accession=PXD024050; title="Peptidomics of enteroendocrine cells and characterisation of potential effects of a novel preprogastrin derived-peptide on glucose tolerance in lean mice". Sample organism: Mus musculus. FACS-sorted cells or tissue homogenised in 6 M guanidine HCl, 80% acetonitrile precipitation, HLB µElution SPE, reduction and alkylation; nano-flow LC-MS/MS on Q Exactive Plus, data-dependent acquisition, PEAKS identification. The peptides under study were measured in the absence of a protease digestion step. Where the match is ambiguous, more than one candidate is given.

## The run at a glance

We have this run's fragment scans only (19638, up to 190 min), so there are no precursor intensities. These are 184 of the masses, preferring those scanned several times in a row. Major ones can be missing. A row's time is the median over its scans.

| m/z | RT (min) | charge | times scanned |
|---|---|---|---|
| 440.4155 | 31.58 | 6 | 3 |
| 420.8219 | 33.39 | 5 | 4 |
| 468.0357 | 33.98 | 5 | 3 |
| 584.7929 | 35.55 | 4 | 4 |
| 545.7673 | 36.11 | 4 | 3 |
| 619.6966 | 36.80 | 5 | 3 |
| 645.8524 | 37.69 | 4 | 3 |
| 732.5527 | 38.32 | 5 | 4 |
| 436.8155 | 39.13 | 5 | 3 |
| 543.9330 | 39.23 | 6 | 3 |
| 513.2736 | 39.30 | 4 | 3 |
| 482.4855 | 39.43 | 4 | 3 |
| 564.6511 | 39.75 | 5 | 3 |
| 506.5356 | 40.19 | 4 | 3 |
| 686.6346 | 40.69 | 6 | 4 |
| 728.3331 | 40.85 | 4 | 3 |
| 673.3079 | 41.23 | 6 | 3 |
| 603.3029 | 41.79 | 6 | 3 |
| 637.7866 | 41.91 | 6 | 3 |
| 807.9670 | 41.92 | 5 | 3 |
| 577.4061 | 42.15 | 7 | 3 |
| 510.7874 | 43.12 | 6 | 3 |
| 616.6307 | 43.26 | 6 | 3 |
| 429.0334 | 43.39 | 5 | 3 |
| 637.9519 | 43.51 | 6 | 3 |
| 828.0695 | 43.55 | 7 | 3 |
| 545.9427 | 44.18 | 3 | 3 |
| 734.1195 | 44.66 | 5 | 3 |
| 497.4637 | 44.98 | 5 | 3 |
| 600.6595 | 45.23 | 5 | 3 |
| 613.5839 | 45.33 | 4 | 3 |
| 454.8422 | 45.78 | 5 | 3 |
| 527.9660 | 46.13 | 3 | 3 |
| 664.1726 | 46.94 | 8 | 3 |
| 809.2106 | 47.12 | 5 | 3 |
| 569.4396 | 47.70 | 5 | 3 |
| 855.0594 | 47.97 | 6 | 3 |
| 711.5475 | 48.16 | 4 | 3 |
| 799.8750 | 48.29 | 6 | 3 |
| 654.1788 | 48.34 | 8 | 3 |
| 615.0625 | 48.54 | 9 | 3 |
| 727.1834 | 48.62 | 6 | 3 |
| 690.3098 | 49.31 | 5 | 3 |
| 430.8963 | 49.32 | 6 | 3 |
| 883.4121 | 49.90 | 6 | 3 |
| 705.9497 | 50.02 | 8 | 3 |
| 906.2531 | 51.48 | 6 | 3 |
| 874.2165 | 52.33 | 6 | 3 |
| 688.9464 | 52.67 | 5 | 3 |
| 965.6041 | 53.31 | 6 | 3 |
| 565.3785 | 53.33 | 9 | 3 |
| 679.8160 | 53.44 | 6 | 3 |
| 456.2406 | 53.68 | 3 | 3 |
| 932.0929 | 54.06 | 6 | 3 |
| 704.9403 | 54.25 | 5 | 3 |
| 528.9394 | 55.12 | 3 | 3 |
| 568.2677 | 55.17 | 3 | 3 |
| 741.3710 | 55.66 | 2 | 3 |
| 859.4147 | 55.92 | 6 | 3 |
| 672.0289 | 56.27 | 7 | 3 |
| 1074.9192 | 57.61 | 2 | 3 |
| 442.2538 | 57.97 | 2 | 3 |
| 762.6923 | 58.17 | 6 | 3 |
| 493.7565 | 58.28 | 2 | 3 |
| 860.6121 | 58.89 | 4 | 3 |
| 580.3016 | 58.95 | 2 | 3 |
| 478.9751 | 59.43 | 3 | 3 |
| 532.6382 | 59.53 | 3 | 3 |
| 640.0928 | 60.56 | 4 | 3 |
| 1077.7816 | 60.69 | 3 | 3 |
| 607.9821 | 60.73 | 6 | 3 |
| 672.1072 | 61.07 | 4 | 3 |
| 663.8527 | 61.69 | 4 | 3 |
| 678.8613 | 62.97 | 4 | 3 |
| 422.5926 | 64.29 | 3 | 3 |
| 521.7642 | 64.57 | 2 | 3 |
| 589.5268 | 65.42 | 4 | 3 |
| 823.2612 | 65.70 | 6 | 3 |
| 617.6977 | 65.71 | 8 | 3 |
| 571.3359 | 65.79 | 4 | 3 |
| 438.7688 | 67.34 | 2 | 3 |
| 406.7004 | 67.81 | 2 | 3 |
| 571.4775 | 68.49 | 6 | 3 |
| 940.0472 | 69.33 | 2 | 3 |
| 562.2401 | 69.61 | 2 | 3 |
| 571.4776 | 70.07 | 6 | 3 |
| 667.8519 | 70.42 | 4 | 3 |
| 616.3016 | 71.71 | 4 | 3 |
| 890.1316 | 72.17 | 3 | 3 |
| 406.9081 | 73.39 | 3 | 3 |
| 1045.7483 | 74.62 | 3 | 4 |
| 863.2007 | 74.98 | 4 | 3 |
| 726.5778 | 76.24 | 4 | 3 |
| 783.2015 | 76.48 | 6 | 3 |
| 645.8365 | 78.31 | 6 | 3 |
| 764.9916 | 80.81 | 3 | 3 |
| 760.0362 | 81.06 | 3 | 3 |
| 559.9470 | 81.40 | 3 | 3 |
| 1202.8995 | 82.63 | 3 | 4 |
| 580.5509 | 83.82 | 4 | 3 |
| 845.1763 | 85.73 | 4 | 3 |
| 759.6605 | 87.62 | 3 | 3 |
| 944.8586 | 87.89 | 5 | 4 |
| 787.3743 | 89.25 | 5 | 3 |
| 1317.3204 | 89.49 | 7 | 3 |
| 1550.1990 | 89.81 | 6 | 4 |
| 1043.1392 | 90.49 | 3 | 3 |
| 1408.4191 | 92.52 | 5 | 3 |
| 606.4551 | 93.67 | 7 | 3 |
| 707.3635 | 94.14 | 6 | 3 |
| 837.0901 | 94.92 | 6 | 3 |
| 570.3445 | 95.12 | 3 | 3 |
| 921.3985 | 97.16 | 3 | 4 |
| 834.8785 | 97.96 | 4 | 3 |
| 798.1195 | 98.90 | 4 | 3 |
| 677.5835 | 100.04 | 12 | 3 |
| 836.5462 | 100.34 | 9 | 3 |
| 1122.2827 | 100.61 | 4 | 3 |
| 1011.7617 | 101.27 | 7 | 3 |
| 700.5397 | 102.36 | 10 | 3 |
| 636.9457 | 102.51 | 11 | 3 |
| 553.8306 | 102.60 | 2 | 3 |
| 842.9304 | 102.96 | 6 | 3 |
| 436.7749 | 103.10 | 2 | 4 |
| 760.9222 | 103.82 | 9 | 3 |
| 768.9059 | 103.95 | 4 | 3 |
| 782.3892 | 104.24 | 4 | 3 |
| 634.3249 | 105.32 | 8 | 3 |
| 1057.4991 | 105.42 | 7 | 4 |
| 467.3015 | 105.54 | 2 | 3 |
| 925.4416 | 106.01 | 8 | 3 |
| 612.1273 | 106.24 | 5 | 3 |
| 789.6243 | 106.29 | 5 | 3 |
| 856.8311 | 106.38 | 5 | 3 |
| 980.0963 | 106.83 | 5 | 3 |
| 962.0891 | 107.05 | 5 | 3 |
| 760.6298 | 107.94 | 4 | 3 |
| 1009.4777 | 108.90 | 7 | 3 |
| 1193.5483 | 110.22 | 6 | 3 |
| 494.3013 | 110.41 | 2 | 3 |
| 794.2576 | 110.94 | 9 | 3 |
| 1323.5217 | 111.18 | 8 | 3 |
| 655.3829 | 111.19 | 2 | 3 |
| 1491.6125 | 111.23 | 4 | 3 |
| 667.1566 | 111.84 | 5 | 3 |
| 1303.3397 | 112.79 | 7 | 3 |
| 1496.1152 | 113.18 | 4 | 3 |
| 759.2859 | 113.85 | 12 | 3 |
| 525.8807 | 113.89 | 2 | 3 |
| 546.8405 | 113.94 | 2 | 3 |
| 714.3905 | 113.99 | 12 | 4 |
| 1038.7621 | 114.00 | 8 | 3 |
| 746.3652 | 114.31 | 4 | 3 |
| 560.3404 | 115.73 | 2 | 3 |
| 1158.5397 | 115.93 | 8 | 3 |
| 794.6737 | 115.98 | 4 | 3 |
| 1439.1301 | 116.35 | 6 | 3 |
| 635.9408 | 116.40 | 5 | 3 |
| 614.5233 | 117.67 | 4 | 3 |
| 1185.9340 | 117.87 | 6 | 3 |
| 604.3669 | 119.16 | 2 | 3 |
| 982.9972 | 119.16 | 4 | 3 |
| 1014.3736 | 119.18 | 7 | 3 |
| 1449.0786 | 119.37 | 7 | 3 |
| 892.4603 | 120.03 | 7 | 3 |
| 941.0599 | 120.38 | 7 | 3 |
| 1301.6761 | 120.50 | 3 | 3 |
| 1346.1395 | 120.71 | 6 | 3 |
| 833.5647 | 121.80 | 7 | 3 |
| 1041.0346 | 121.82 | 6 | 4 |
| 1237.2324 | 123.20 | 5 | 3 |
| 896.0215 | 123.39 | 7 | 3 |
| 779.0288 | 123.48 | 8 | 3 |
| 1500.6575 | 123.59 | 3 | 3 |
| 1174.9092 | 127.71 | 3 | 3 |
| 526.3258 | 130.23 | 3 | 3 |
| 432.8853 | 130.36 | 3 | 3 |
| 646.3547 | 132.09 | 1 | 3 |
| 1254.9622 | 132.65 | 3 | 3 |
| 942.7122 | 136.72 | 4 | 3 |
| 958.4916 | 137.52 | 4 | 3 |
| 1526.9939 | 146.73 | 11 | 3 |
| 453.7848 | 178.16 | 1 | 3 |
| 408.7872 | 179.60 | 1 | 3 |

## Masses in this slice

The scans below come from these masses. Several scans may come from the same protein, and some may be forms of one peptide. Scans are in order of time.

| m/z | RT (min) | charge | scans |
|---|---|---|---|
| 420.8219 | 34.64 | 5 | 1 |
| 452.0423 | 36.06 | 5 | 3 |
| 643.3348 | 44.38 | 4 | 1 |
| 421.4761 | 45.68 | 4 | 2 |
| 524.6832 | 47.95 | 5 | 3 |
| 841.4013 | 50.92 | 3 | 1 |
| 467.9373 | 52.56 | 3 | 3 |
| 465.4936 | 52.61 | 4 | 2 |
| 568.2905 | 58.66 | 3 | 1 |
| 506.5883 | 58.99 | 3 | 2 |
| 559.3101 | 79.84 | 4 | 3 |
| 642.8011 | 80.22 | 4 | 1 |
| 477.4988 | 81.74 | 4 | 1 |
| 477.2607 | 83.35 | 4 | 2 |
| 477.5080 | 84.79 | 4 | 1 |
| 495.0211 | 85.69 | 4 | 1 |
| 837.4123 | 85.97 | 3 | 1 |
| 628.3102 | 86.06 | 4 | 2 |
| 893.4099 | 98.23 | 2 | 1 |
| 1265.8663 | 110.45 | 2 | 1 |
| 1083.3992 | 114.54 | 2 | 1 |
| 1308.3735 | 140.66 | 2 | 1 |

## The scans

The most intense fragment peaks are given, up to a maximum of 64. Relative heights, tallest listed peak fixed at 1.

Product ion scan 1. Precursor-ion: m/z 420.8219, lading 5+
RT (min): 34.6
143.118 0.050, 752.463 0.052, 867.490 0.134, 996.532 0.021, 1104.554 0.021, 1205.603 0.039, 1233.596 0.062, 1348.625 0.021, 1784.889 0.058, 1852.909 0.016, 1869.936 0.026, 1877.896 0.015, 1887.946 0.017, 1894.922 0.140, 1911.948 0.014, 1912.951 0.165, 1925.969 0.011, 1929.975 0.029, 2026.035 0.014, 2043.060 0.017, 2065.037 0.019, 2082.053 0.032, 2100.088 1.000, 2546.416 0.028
Ions assigned: 752.463 = y(6), 867.490 = y(7), 996.532 = y(8), 1929.975 = y(16), 2043.060 = y(17), 1104.554 = b(10), 1233.596 = b(11), 1348.625 = b(12), 1925.969 = b(17), 1784.889 = y(15)-NH3, 1911.948 = y(16)-H2O, 1912.951 = y(16)-NH3, 2026.035 = y(17)-NH3, 143.118 = a(2), 1205.603 = a(11), 2100.088 = prec
Leading candidate: GLQYRGRGSEEDRAPRPR
Confidence: 90%
Source protein: Secretogranin-1 (Chgb, P16014)

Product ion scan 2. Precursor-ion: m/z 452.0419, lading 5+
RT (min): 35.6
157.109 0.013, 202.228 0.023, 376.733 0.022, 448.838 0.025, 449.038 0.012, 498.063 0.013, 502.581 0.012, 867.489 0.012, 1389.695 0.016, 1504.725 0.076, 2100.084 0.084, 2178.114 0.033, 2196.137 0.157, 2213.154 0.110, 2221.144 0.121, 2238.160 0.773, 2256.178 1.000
Compared with scan 1, the neutral mass is about 156.10 Da heavier. The peaks in common include that scan's y(7). Shifted by that mass: that scan's b(11) to 1389.695 (b(12) here), b(12) to 1504.725 (b(13) here).
Ions assigned: 376.733 = y(6)++, 867.489 = y(7), 2100.084 = y(18), 1389.695 = b(12), 1504.725 = b(13), 157.109 = y(1)-H2O, 2256.178 = prec
Leading candidate: RGLQYRGRGSEEDRAPRPR
Confidence: 60%
Source protein: Secretogranin-1 (Chgb, P16014), if the peptide is right

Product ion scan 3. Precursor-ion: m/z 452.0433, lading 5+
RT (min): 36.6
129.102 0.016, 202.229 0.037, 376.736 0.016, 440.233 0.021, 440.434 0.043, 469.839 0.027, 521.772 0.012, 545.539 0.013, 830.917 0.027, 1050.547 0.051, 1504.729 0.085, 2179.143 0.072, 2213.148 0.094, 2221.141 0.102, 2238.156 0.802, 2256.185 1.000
Ions assigned: 376.736 = y(6)++, 1050.547 = y(18)++, 1504.729 = b(13), 830.917 = b(14)++, 2256.185 = prec
Leading candidate: RGLQYRGRGSEEDRAPRPR
Confidence: 60%
Source protein: Secretogranin-1 (Chgb, P16014), if the peptide is right

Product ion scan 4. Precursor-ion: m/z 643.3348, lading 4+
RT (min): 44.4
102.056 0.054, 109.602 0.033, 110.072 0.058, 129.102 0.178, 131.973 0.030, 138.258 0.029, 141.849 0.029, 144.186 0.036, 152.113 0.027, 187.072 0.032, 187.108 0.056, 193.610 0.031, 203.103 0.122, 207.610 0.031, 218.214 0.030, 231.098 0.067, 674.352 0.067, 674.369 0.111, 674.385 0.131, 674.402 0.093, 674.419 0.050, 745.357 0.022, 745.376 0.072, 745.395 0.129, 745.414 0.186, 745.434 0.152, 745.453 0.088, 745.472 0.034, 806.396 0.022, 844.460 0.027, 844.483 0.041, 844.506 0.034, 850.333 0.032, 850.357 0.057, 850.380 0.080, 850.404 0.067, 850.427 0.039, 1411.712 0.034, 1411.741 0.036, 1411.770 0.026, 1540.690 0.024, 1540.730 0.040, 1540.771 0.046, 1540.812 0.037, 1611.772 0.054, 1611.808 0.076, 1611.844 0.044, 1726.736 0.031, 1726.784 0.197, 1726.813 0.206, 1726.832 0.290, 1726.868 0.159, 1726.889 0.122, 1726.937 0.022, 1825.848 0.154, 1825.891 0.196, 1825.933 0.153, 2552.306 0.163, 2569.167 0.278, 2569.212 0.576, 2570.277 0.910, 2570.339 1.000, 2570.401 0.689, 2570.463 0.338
Ions assigned: 674.385 = y(6), 745.414 = y(7), 844.483 = y(8), 1411.741 = b(12), 1540.771 = b(13), 1611.808 = b(14), 806.396 = b(14)++, 1726.832 = b(15), 1825.891 = b(16), 187.072 = y(2)-H2O, 2570.339 = prec, 102.056 = immonium E
Leading candidate: SEERRPSPKESKEADVATVRLGE
Confidence: 90%
Source protein: Secretogranin-1 (Chgb, P16014)

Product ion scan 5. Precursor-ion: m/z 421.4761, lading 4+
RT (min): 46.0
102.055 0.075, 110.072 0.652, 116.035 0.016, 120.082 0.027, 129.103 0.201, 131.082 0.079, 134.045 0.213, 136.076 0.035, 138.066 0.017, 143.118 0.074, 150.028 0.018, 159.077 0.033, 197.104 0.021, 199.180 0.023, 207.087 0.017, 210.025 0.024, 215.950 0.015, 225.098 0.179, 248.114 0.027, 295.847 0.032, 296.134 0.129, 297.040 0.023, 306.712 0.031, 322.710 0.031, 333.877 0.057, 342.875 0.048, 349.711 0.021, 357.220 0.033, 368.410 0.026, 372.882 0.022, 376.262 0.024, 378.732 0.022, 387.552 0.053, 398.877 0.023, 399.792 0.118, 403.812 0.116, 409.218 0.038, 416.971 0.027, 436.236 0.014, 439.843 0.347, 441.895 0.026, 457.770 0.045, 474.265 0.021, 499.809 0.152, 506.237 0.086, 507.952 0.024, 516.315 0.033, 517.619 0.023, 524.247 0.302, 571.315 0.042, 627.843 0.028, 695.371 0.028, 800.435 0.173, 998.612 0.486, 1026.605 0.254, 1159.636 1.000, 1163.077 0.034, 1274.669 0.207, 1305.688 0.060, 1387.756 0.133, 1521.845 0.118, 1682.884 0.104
Ions assigned: 134.045 = y(1), 516.315 = y(4), 322.710 = y(5)++, 1159.636 = y(9), 1274.669 = y(10), 1387.756 = y(11), 225.098 = b(2), 296.134 = b(3), 409.218 = b(4), 524.247 = b(5), 441.895 = b(11)+++, 116.035 = y(1)-H2O, 571.315 = y(9)-H2O++, 207.087 = b(2)-H2O, 506.237 = b(5)-H2O, 1305.688 = b(11)-H2O, 197.104 = a(2), 416.971 = prec-H2O++++, 1682.884 = prec, 131.082 = int. SA-CO, 159.077 = int. SA, 102.055 = immonium E, 110.072 = immonium H
Leading candidate: HSALDTREEKRLLD
Confidence: 99%
Source protein: Secretogranin-1 (Chgb, P16014)

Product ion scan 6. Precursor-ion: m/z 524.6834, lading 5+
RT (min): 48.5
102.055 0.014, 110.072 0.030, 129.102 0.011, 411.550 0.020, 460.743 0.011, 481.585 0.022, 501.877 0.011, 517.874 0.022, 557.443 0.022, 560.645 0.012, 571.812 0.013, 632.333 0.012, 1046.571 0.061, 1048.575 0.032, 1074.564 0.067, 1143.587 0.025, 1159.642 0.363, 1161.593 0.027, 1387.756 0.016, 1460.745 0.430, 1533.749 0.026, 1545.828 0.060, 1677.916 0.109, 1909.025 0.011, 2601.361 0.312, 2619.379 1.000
Relative to scan 5, this peptide measures about 936.51 Da heavier. Recurring here: scan 5's y(9) and y(11). Shifted by that mass: scan 5's b(2) to 1161.593 (b(11) here), b(5) to 1460.745 (b(14) here).
Ions assigned: 1159.642 = y(9), 1387.756 = y(11), 1545.828 = y(13), 1074.564 = b(10), 1161.593 = b(11), 411.550 = b(12)+++, 1460.745 = b(14), 571.812 = y(9)-NH3++, 460.743 = b(9)-NH3++, 1143.587 = b(11)-H2O, 1046.571 = a(10), 2619.379 = prec, 102.055 = immonium E, 110.072 = immonium H
Leading candidate: RGRGREPGAHSALDTREEKRLLD
Confidence: 60%
Source protein: Secretogranin-1 (Chgb, P16014), if the peptide is right

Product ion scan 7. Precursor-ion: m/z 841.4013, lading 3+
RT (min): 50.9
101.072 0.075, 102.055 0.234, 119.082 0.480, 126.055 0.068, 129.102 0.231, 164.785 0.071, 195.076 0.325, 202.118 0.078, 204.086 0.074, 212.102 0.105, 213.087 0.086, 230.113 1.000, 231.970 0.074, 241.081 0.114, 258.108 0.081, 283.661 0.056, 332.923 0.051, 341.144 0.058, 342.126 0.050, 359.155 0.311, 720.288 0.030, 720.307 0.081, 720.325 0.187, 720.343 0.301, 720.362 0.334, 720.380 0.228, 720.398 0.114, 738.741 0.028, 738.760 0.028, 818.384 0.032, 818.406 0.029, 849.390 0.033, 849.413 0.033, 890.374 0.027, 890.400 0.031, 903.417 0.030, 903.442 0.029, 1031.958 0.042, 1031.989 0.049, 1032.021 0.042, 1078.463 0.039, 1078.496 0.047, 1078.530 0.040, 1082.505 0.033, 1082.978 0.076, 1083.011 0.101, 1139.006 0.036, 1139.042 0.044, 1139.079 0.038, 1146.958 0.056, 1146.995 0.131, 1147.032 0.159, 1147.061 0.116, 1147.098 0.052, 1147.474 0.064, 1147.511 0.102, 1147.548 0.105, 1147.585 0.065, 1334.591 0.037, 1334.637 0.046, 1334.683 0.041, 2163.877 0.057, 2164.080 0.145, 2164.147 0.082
Ions assigned: 720.362 = y(6), 849.390 = y(7), 1078.496 = y(9), 1334.637 = y(11), 903.442 = y(15)++, 1031.989 = y(17)++, 2164.080 = y(18), 1082.505 = y(18)++, 1147.032 = y(19)++, 230.113 = b(2), 359.155 = b(3), 129.102 = y(1)-H2O, 212.102 = b(2)-H2O, 213.087 = b(2)-NH3, 341.144 = b(3)-H2O, 342.126 = b(3)-NH3, 202.118 = a(2), 101.072 = immonium Q, 102.055 = immonium E
Leading candidate: TQETQETQELQKTQEPPSYEK
Confidence: 90%
Source protein: Interferon alpha-inducible protein 27-like protein 2B (Ifi27l2b, Q8VC49)

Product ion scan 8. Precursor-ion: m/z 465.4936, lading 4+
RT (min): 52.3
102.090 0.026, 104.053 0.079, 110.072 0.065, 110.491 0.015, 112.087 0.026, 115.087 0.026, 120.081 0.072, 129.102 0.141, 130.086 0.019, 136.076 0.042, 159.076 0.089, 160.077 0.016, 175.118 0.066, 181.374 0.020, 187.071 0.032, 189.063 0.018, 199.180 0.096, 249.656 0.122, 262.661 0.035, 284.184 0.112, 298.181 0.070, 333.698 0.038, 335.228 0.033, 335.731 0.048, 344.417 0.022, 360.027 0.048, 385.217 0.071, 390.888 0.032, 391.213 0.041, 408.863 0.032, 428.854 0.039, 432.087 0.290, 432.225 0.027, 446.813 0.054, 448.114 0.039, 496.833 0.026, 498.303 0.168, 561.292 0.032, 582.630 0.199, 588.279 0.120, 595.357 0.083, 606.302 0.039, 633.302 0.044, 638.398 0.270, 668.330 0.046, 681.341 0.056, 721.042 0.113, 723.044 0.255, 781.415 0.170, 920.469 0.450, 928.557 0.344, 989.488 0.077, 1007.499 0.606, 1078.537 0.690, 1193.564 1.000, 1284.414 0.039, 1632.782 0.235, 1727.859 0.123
Ions assigned: 175.118 = y(1), 606.302 = y(5), 432.225 = y(7)++, 920.469 = y(8), 1007.499 = y(9), 1078.537 = y(10), 1193.564 = y(11), 1632.782 = y(15), 582.630 = y(16)+++, 498.303 = b(4), 249.656 = b(4)++, 595.357 = b(5), 298.181 = b(5)++, 333.698 = b(6)++, 781.415 = b(7), 391.213 = b(7)++, 989.488 = y(9)-H2O, 1727.859 = y(16)-H2O, 199.180 = a(2), 159.076 = int. AS, 187.071 = int. AD, 385.217 = int. LRD, 112.087 = immonium R-NH3, 160.077 = int. AS isotope
Leading candidate: LLRDPADASGTRWASSR
Confidence: 99%
Source protein: Secretogranin-1 (Chgb, P16014)

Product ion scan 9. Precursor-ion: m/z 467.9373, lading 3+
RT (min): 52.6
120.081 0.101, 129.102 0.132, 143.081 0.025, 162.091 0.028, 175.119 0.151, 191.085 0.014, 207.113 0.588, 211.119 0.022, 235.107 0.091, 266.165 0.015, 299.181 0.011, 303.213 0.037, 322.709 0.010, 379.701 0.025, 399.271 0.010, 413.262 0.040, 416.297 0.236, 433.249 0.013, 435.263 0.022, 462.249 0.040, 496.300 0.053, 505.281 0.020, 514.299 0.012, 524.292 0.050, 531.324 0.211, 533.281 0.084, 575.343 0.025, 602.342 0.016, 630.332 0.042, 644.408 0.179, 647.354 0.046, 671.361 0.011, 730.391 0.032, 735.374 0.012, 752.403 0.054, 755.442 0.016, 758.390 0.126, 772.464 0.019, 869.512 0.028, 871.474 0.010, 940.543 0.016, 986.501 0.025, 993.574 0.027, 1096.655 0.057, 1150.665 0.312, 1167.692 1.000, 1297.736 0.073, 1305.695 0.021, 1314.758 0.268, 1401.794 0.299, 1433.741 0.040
Ions assigned: 175.119 = y(1), 303.213 = y(2), 416.297 = y(3), 531.324 = y(4), 266.165 = y(4)++, 644.408 = y(5), 322.709 = y(5)++, 772.464 = y(6), 869.512 = y(7), 435.263 = y(7)++, 1096.655 = y(9), 1167.692 = y(10), 1314.758 = y(11), 235.107 = b(2), 462.249 = b(4), 533.281 = b(5), 630.332 = b(6), 758.390 = b(7), 379.701 = b(7)++, 871.474 = b(8), 986.501 = b(9), 399.271 = y(3)-NH3, 514.299 = y(4)-NH3, 755.442 = y(6)-NH3, 1150.665 = y(10)-NH3, 575.343 = y(10)-H2O++, 1297.736 = y(11)-NH3, 207.113 = a(2), 505.281 = a(5), 602.342 = a(6), 730.391 = a(7), 1401.794 = prec, 299.181 = int. ARA, 120.081 = immonium F
Leading candidate: SFARAPQLDLKR
Confidence: 99%
Source protein: Secretogranin-1 (Chgb, P16014)

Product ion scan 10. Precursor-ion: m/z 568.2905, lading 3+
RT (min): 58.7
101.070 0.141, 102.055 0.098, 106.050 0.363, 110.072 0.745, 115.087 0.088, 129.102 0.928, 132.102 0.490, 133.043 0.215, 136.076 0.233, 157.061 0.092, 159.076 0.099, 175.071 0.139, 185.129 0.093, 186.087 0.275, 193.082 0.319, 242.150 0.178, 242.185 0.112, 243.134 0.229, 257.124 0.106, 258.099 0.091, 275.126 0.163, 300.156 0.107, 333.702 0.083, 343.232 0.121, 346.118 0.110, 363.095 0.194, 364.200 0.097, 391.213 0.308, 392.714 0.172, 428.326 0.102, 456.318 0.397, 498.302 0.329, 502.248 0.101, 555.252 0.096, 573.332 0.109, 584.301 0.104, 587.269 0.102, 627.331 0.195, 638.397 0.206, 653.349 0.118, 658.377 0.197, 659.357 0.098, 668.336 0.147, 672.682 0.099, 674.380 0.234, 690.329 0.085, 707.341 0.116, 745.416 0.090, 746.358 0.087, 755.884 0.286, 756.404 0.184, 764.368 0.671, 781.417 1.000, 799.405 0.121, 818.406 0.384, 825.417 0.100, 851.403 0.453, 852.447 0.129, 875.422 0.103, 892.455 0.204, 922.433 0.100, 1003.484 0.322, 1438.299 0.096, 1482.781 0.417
Relative to scan 8, this peptide measures about 156.10 Da lighter. Shared peaks include scan 8's b(4), b(6)++, b(7) and b(7)++. Moved by the same mass: that scan's y(8) to 764.368 (y(7) here), y(9) to 851.403 (y(8) here), y(10) to 922.433 (y(9) here).
Ions assigned: 106.050 = y(1), 193.082 = y(2), 707.341 = y(6), 764.368 = y(7), 851.403 = y(8), 922.433 = y(9), 498.302 = b(4), 333.702 = b(6)++, 781.417 = b(7), 391.213 = b(7)++, 852.447 = b(8), 627.331 = b(12)++, 755.884 = b(14)++, 799.405 = b(15)++, 175.071 = y(2)-H2O, 690.329 = y(6)-NH3, 746.358 = y(7)-H2O
Leading candidate: LLRDPADASGTRWASS
Confidence: 99%
Source protein: Secretogranin-1 (Chgb, P16014)

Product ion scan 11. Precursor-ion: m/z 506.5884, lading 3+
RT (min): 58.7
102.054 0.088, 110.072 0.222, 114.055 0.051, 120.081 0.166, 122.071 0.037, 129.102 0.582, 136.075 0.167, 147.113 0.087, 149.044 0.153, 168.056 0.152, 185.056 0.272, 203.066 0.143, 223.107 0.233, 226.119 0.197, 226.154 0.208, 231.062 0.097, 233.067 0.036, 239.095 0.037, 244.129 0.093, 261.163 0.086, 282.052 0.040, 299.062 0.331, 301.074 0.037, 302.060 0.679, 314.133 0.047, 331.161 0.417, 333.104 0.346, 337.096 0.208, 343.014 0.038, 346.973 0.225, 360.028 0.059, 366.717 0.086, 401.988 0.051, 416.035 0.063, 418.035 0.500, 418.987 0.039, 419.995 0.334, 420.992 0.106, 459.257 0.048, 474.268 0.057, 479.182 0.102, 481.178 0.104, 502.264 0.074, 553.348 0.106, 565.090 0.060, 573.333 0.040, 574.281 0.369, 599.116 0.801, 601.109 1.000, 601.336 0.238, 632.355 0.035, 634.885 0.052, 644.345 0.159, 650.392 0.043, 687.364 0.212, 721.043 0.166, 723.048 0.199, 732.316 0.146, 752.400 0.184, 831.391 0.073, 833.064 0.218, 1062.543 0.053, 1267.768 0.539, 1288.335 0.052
Ions assigned: 331.161 = y(3), 459.257 = y(4), 574.281 = y(5), 687.364 = y(6), 1062.543 = y(9), 644.345 = y(11)++, 231.062 = b(2), 732.316 = b(6), 831.391 = b(7), 314.133 = y(3)-NH3, 203.066 = a(2), 102.054 = immonium E, 120.081 = immonium F
Leading candidate: DDPKFEVIDKPQS
Confidence: 99%
Source protein: ATP synthase peripheral stalk subunit F6, mitochondrial (Atp5pf, P97450)

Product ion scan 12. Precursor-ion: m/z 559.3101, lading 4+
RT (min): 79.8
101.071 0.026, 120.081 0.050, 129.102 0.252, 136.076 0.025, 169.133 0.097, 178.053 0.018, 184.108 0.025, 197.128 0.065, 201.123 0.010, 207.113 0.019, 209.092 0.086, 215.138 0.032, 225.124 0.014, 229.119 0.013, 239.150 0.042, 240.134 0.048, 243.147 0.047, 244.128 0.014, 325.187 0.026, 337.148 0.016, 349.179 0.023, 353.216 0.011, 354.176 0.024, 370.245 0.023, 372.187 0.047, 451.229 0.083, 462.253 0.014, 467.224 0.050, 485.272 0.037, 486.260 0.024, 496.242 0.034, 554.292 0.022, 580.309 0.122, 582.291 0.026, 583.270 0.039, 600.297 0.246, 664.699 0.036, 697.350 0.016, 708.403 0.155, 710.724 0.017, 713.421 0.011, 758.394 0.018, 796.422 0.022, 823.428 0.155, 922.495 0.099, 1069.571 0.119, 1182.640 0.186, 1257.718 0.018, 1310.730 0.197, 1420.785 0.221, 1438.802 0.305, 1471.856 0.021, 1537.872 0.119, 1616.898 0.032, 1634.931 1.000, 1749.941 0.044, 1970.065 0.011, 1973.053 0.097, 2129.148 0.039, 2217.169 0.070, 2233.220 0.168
Ions assigned: 467.224 = y(3), 580.309 = y(4), 708.403 = y(5), 823.428 = y(6), 922.495 = y(7), 1069.571 = y(8), 1182.640 = y(9), 1310.730 = y(10), 1438.802 = y(11), 1537.872 = y(12), 1634.931 = y(13), 1749.941 = y(14), 664.699 = y(16)+++, 243.147 = b(2), 372.187 = b(3), 485.272 = b(4), 600.297 = b(5), 697.350 = b(6), 349.179 = b(6)++, 796.422 = b(7), 1420.785 = y(11)-H2O, 1616.898 = y(13)-H2O, 354.176 = b(3)-H2O, 582.291 = b(5)-H2O, 583.270 = b(5)-NH3, 169.133 = int. PV-CO, 197.128 = int. PV, 201.123 = int. LD-CO, 229.119 = int. LD, 244.128 = int. DK, 325.187 = int. PVQ, 370.245 = int. QKL, 486.260 = int. KELD, 101.071 = immonium Q, 120.081 = immonium F, 136.076 = immonium Y
Leading candidate: NKELDPVQKLFVDKIREY
Confidence: 99%
Source protein: ATP synthase peripheral stalk subunit F6, mitochondrial (Atp5pf, P97450)

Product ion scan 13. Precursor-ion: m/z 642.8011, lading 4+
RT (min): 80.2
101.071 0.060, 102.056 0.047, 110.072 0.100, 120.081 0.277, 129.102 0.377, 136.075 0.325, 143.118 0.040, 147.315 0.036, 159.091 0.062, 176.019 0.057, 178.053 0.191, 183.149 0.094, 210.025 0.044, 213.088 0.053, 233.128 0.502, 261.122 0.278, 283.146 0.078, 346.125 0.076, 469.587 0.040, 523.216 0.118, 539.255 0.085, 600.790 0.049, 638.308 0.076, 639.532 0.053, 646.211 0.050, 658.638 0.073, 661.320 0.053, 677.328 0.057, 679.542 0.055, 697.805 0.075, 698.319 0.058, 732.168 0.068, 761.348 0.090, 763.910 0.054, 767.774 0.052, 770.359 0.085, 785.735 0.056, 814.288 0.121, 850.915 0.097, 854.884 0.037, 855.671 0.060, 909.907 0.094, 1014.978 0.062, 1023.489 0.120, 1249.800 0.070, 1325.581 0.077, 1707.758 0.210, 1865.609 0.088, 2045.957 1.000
Ions assigned: 346.125 = y(3), 539.255 = y(9)++, 761.348 = y(13)++, 1707.758 = y(14), 2045.957 = y(17), 1023.489 = y(17)++, 261.122 = b(2), 523.216 = b(4), 909.907 = y(15)-NH3++, 1014.978 = y(17)-NH3++, 233.128 = a(2), 638.308 = prec-H2O++++, 213.088 = int. DP, 101.071 = immonium Q, 102.056 = immonium E, 120.081 = immonium F, 136.075 = immonium Y, 159.091 = immonium W
Leading candidate: PYFDPLQWKNSDFEKRGNPDD
Confidence: 90%
Source protein: Secretogranin-1 (Chgb, P16014)

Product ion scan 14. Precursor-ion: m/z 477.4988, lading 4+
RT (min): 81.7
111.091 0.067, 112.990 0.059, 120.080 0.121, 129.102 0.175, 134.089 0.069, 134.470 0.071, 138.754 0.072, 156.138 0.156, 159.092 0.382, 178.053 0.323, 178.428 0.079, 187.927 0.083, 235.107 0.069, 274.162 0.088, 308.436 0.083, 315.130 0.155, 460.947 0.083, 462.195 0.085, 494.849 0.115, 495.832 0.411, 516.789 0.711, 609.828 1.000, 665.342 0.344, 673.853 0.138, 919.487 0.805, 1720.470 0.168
Ions assigned: 919.487 = y(7), 516.789 = y(8)++, 609.828 = y(9)++, 673.853 = y(10)++, 315.130 = b(3), 462.195 = b(4), 665.342 = y(10)-NH3++, 120.080 = immonium F, 159.092 = immonium W
Leading candidate: AQDFVQWLMNTKRNR
Confidence: 90%
Source protein: Pro-glucagon (Gcg, P55095)

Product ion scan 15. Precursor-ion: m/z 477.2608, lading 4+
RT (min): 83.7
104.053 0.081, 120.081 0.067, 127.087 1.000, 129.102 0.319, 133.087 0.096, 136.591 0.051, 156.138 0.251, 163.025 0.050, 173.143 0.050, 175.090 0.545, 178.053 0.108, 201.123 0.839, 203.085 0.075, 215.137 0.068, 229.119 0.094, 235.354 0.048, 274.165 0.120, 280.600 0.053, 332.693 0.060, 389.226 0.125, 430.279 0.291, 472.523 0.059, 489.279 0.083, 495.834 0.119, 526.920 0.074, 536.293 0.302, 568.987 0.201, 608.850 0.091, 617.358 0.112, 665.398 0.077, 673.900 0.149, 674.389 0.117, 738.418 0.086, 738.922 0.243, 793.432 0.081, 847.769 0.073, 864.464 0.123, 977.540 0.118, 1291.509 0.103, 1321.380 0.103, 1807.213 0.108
Ions assigned: 389.226 = y(3), 536.293 = y(4), 332.693 = y(5)++, 793.432 = y(6), 864.464 = y(7), 977.540 = y(8), 489.279 = y(8)++, 617.358 = y(10)++, 673.900 = y(11)++, 738.418 = y(12)++, 203.085 = b(2), 608.850 = y(10)-NH3++, 175.090 = a(2), 104.053 = immonium M, 120.081 = immonium F
Leading candidate: AMDLELQKIAEKFSQR-(amid)
Confidence: 99%
Source protein: Secretogranin-1 (Chgb, P16014)

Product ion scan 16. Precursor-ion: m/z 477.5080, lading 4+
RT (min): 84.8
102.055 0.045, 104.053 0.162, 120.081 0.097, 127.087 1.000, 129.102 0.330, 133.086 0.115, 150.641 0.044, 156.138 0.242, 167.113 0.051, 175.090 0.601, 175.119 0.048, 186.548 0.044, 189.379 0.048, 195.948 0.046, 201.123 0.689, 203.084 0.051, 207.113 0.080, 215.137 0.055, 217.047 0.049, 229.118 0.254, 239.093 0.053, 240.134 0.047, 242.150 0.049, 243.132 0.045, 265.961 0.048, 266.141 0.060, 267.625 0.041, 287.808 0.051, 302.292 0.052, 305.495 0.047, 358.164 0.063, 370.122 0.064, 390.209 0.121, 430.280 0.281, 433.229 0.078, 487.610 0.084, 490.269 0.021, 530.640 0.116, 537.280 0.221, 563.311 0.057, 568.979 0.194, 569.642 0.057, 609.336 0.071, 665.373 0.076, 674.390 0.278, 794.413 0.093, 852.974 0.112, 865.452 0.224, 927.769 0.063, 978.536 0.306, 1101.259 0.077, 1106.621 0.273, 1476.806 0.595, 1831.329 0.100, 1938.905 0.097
Compared with scan 15, this peptide measures about 0.99 Da heavier. Shared peaks include that scan's b(2). Moved by the same mass: scan 15's y(3) to 390.209, y(4) to 537.280, y(6) to 794.413, y(7) to 865.452, y(8) to 978.536.
Ions assigned: 175.119 = y(1), 390.209 = y(3), 537.280 = y(4), 665.373 = y(5), 794.413 = y(6), 865.452 = y(7), 433.229 = y(7)++, 978.536 = y(8), 1106.621 = y(9), 674.390 = y(11)++, 1476.806 = y(12), 530.640 = y(13)+++, 852.974 = y(14)++, 568.979 = y(14)+++, 203.084 = b(2), 609.336 = y(10)-NH3++, 175.090 = a(2), 201.123 = int. DL-CO, 215.137 = int. LE-CO, 229.118 = int. DL, 242.150 = int. LQ, 243.132 = int. LE, 358.164 = int. DLE, 102.055 = immonium E, 104.053 = immonium M, 120.081 = immonium F
Leading candidate: AMDLELQKIAEKFSQR
Confidence: 99%
Source protein: Secretogranin-1 (Chgb, P16014)

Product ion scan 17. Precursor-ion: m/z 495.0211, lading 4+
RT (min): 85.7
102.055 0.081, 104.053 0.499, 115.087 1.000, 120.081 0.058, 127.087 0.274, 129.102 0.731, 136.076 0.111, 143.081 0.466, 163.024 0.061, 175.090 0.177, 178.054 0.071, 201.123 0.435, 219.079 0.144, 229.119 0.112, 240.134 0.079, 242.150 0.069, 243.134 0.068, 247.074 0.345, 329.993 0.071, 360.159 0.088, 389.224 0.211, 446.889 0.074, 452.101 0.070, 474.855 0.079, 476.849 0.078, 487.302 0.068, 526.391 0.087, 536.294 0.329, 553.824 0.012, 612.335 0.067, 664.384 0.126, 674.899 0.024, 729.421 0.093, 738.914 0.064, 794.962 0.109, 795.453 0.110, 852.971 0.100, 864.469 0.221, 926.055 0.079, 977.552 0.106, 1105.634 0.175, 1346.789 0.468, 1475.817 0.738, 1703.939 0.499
Compared with scan 15, this peptide measures about 71.04 Da heavier. Shared peaks include scan 15's y(3), y(4), y(7) and y(8).
Ions assigned: 389.224 = y(3), 536.294 = y(4), 664.384 = y(5), 864.469 = y(7), 977.552 = y(8), 1346.789 = y(11), 1475.817 = y(12), 794.962 = y(13)++, 1703.939 = y(14), 612.335 = y(15)+++, 143.081 = b(2), 729.421 = y(12)-H2O++, 115.087 = a(2), 201.123 = int. DL-CO, 219.079 = int. MD-CO, 229.119 = int. DL, 242.150 = int. LQ, 243.134 = int. LE, 247.074 = int. MD, 360.159 = int. MDL, 102.055 = immonium E, 104.053 = immonium M, 120.081 = immonium F, 795.453 = y(13)++ isotope
Leading candidate: AAMDLELQKIAEKFSQR-(amid)
Confidence: 99%
Source protein: Secretogranin-1 (Chgb, P16014)

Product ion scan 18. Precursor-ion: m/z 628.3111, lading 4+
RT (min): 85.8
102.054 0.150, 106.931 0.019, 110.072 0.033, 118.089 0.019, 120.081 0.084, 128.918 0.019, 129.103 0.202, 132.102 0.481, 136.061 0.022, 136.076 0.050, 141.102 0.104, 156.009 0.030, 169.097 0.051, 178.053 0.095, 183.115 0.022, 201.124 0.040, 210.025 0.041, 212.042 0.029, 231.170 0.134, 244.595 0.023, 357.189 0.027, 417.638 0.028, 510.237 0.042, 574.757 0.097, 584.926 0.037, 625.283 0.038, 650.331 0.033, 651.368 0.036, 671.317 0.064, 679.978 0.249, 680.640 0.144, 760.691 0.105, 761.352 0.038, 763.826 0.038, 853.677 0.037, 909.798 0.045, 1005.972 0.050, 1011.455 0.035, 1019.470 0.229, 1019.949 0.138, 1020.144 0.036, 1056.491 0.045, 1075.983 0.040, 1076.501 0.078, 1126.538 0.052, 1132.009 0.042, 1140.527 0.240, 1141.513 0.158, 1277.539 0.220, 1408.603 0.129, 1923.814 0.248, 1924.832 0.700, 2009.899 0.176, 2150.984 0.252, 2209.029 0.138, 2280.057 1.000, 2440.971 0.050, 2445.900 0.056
Ions assigned: 132.102 = y(1), 231.170 = y(2), 169.097 = b(2), 1019.470 = b(9), 510.237 = b(9)++, 574.757 = b(10)++, 1277.539 = b(11), 1408.603 = b(12), 1924.832 = b(16), 679.978 = b(17)+++, 2150.984 = b(18), 2280.057 = b(19), 1140.527 = b(19)++, 760.691 = b(19)+++, 1132.009 = b(19)-NH3++, 141.102 = a(2), 183.115 = int. VT-H2O, 201.124 = int. VT, 102.054 = immonium E, 110.072 = immonium H
Leading candidate: APVDNRDHNEEMVTRC(cam)IIEVL
Confidence: 99%
Source protein: Secretogranin-1 (Chgb, P16014)

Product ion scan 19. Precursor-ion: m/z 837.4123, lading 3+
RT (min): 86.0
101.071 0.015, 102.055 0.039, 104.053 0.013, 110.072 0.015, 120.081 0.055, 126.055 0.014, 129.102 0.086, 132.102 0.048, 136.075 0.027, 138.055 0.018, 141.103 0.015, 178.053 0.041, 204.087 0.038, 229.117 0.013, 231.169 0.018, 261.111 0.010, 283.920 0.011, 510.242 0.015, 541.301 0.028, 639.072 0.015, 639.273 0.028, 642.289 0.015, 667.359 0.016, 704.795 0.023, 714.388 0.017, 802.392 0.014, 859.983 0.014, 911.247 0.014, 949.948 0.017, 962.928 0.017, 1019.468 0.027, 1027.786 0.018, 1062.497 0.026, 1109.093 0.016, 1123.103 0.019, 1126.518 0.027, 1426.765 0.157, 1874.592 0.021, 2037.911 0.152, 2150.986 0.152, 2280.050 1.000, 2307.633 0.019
Same neutral mass as scan 18, in a different charge state and at about the same time. Recurring here: scan 18's b(9), b(9)++, b(18), b(19), y(1) and y(2).
Ions assigned: 132.102 = y(1), 231.169 = y(2), 1019.468 = b(9), 510.242 = b(9)++, 639.273 = b(11)++, 704.795 = b(12)++, 962.928 = b(16)++, 2037.911 = b(17), 2150.986 = b(18), 2280.050 = b(19), 141.103 = a(2), 229.117 = int. EV, 102.055 = immonium E, 104.053 = immonium M, 110.072 = immonium H
Leading candidate: APVDNRDHNEEMVTRC(cam)IIEVL
Confidence: 90%
Source protein: Secretogranin-1 (Chgb, P16014)

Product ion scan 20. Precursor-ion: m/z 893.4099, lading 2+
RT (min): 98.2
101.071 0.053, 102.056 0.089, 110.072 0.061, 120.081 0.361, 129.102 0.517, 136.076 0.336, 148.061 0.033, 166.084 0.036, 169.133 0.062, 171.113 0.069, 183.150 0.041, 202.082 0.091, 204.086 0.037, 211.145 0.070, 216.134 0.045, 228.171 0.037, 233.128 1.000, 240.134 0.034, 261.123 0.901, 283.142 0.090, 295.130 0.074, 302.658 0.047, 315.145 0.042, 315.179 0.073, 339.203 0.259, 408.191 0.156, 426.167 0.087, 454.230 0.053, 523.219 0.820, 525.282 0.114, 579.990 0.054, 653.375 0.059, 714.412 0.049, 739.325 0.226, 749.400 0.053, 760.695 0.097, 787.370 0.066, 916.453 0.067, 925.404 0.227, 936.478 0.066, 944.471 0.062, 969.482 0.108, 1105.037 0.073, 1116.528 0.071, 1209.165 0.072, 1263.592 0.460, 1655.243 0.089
Compared with scan 13, this peptide measures about 782.37 Da lighter. Recurring here: that scan's b(2) and b(4). Moved by the same mass: that scan's y(14) to 925.404 (y(7) here), y(17) to 1263.592 (y(10) here).
Ions assigned: 148.061 = y(1), 295.130 = y(2), 739.325 = y(6), 925.404 = y(7), 1263.592 = y(10), 261.123 = b(2), 408.191 = b(3), 523.219 = b(4), 233.128 = a(2), 183.150 = int. PL-CO, 202.082 = int. NS, 211.145 = int. PL, 315.145 = int. QW, 315.179 = int. WK, 339.203 = int. PLQ, 426.167 = int. YFD, 454.230 = int. DPLQ, 525.282 = int. PLQW, 653.375 = int. PLQWK, 101.071 = immonium Q, 102.056 = immonium E, 120.081 = immonium F, 136.076 = immonium Y
Leading candidate: PYFDPLQWKNSDFE
Confidence: 99%
Source protein: Secretogranin-1 (Chgb, P16014)

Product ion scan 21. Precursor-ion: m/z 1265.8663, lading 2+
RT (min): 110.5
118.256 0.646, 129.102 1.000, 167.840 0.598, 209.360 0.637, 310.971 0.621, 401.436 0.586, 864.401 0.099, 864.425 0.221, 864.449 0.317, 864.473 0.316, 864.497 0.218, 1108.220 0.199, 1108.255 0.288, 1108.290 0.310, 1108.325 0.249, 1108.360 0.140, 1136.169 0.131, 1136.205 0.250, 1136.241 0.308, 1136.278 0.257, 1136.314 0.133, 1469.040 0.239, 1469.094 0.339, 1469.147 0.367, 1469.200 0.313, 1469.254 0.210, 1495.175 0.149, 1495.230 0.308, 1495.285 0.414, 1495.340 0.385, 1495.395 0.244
Ions assigned: -
Leading candidate: unidentified

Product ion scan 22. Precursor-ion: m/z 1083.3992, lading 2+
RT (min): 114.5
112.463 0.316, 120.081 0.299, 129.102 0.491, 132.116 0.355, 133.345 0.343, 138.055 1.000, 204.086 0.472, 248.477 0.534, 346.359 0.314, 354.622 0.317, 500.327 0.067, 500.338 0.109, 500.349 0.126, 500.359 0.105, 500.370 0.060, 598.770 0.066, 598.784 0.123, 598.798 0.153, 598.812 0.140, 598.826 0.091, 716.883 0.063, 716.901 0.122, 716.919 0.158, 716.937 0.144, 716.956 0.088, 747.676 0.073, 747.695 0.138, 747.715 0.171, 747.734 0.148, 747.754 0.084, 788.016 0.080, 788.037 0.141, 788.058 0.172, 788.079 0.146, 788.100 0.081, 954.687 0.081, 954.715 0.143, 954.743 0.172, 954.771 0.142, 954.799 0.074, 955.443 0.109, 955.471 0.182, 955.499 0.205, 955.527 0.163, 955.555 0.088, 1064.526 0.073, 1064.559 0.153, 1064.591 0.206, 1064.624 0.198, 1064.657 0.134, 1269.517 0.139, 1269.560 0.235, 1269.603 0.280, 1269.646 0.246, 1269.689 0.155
Ions assigned: -
Leading candidate: no peptide assigned

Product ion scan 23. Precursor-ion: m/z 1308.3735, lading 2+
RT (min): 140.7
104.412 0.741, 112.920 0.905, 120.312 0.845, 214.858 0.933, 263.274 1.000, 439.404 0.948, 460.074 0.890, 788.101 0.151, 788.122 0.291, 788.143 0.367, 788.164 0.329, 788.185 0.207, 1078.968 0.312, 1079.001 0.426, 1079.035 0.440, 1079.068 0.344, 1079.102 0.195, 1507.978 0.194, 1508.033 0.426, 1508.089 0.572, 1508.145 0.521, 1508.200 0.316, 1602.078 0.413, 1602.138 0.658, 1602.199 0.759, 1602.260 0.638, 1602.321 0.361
Ions assigned: -
Leading candidate: unidentified

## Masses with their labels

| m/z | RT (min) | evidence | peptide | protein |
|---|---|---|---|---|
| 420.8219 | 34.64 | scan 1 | GLQYRGRGSEEDRAPRPR | Chgb |
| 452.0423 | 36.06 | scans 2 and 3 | RGLQYRGRGSEEDRAPRPR (uncertain) | Chgb, if the peptide is right |
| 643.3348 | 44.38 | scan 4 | SEERRPSPKESKEADVATVRLGE | Chgb |
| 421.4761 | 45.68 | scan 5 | HSALDTREEKRLLD | Chgb |
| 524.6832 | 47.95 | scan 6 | RGRGREPGAHSALDTREEKRLLD (uncertain) | Chgb, if the peptide is right |
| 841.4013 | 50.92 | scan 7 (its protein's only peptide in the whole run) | TQETQETQELQKTQEPPSYEK | Ifi27l2b (rests on one peptide) |
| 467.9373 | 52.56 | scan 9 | SFARAPQLDLKR | Chgb |
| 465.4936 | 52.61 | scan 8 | LLRDPADASGTRWASSR | Chgb |
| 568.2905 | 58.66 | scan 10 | LLRDPADASGTRWASS | Chgb |
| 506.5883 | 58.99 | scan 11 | DDPKFEVIDKPQS | Atp5pf |
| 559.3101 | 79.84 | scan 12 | NKELDPVQKLFVDKIREY | Atp5pf |
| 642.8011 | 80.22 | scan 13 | PYFDPLQWKNSDFEKRGNPDD | Chgb |
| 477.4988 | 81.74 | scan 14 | AQDFVQWLMNTKRNR | Gcg |
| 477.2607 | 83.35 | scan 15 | AMDLELQKIAEKFSQR-(amid) | Chgb |
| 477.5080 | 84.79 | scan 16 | AMDLELQKIAEKFSQR | Chgb |
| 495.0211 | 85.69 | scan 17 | AAMDLELQKIAEKFSQR-(amid) | Chgb |
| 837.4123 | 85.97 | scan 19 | APVDNRDHNEEMVTRC(cam)IIEVL | Chgb |
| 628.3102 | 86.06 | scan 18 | APVDNRDHNEEMVTRC(cam)IIEVL | Chgb |
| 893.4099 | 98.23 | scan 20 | PYFDPLQWKNSDFE | Chgb |
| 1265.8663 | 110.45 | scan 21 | unlabelled | - |
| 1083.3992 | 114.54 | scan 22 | unlabelled | - |
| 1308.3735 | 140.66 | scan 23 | unlabelled | - |

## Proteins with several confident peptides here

- Scans 1, 4, 5, 8, 9, 10, 13, 15, 16, 17, 18, 19 and 20: 11 peptides of Secretogranin-1 (Chgb, P16014). These scans cover residues 21-41, 85-101, 308-330, 357-374, 427-440, 522-542, 588-599 and 660-676 of its 677 residues. Scans 2, 3 and 6 may belong here too.
- Scans 11 and 12: 2 peptides of ATP synthase peripheral stalk subunit F6, mitochondrial (Atp5pf, P97450). These scans cover residues 33-50 and 96-108 of its 108 residues.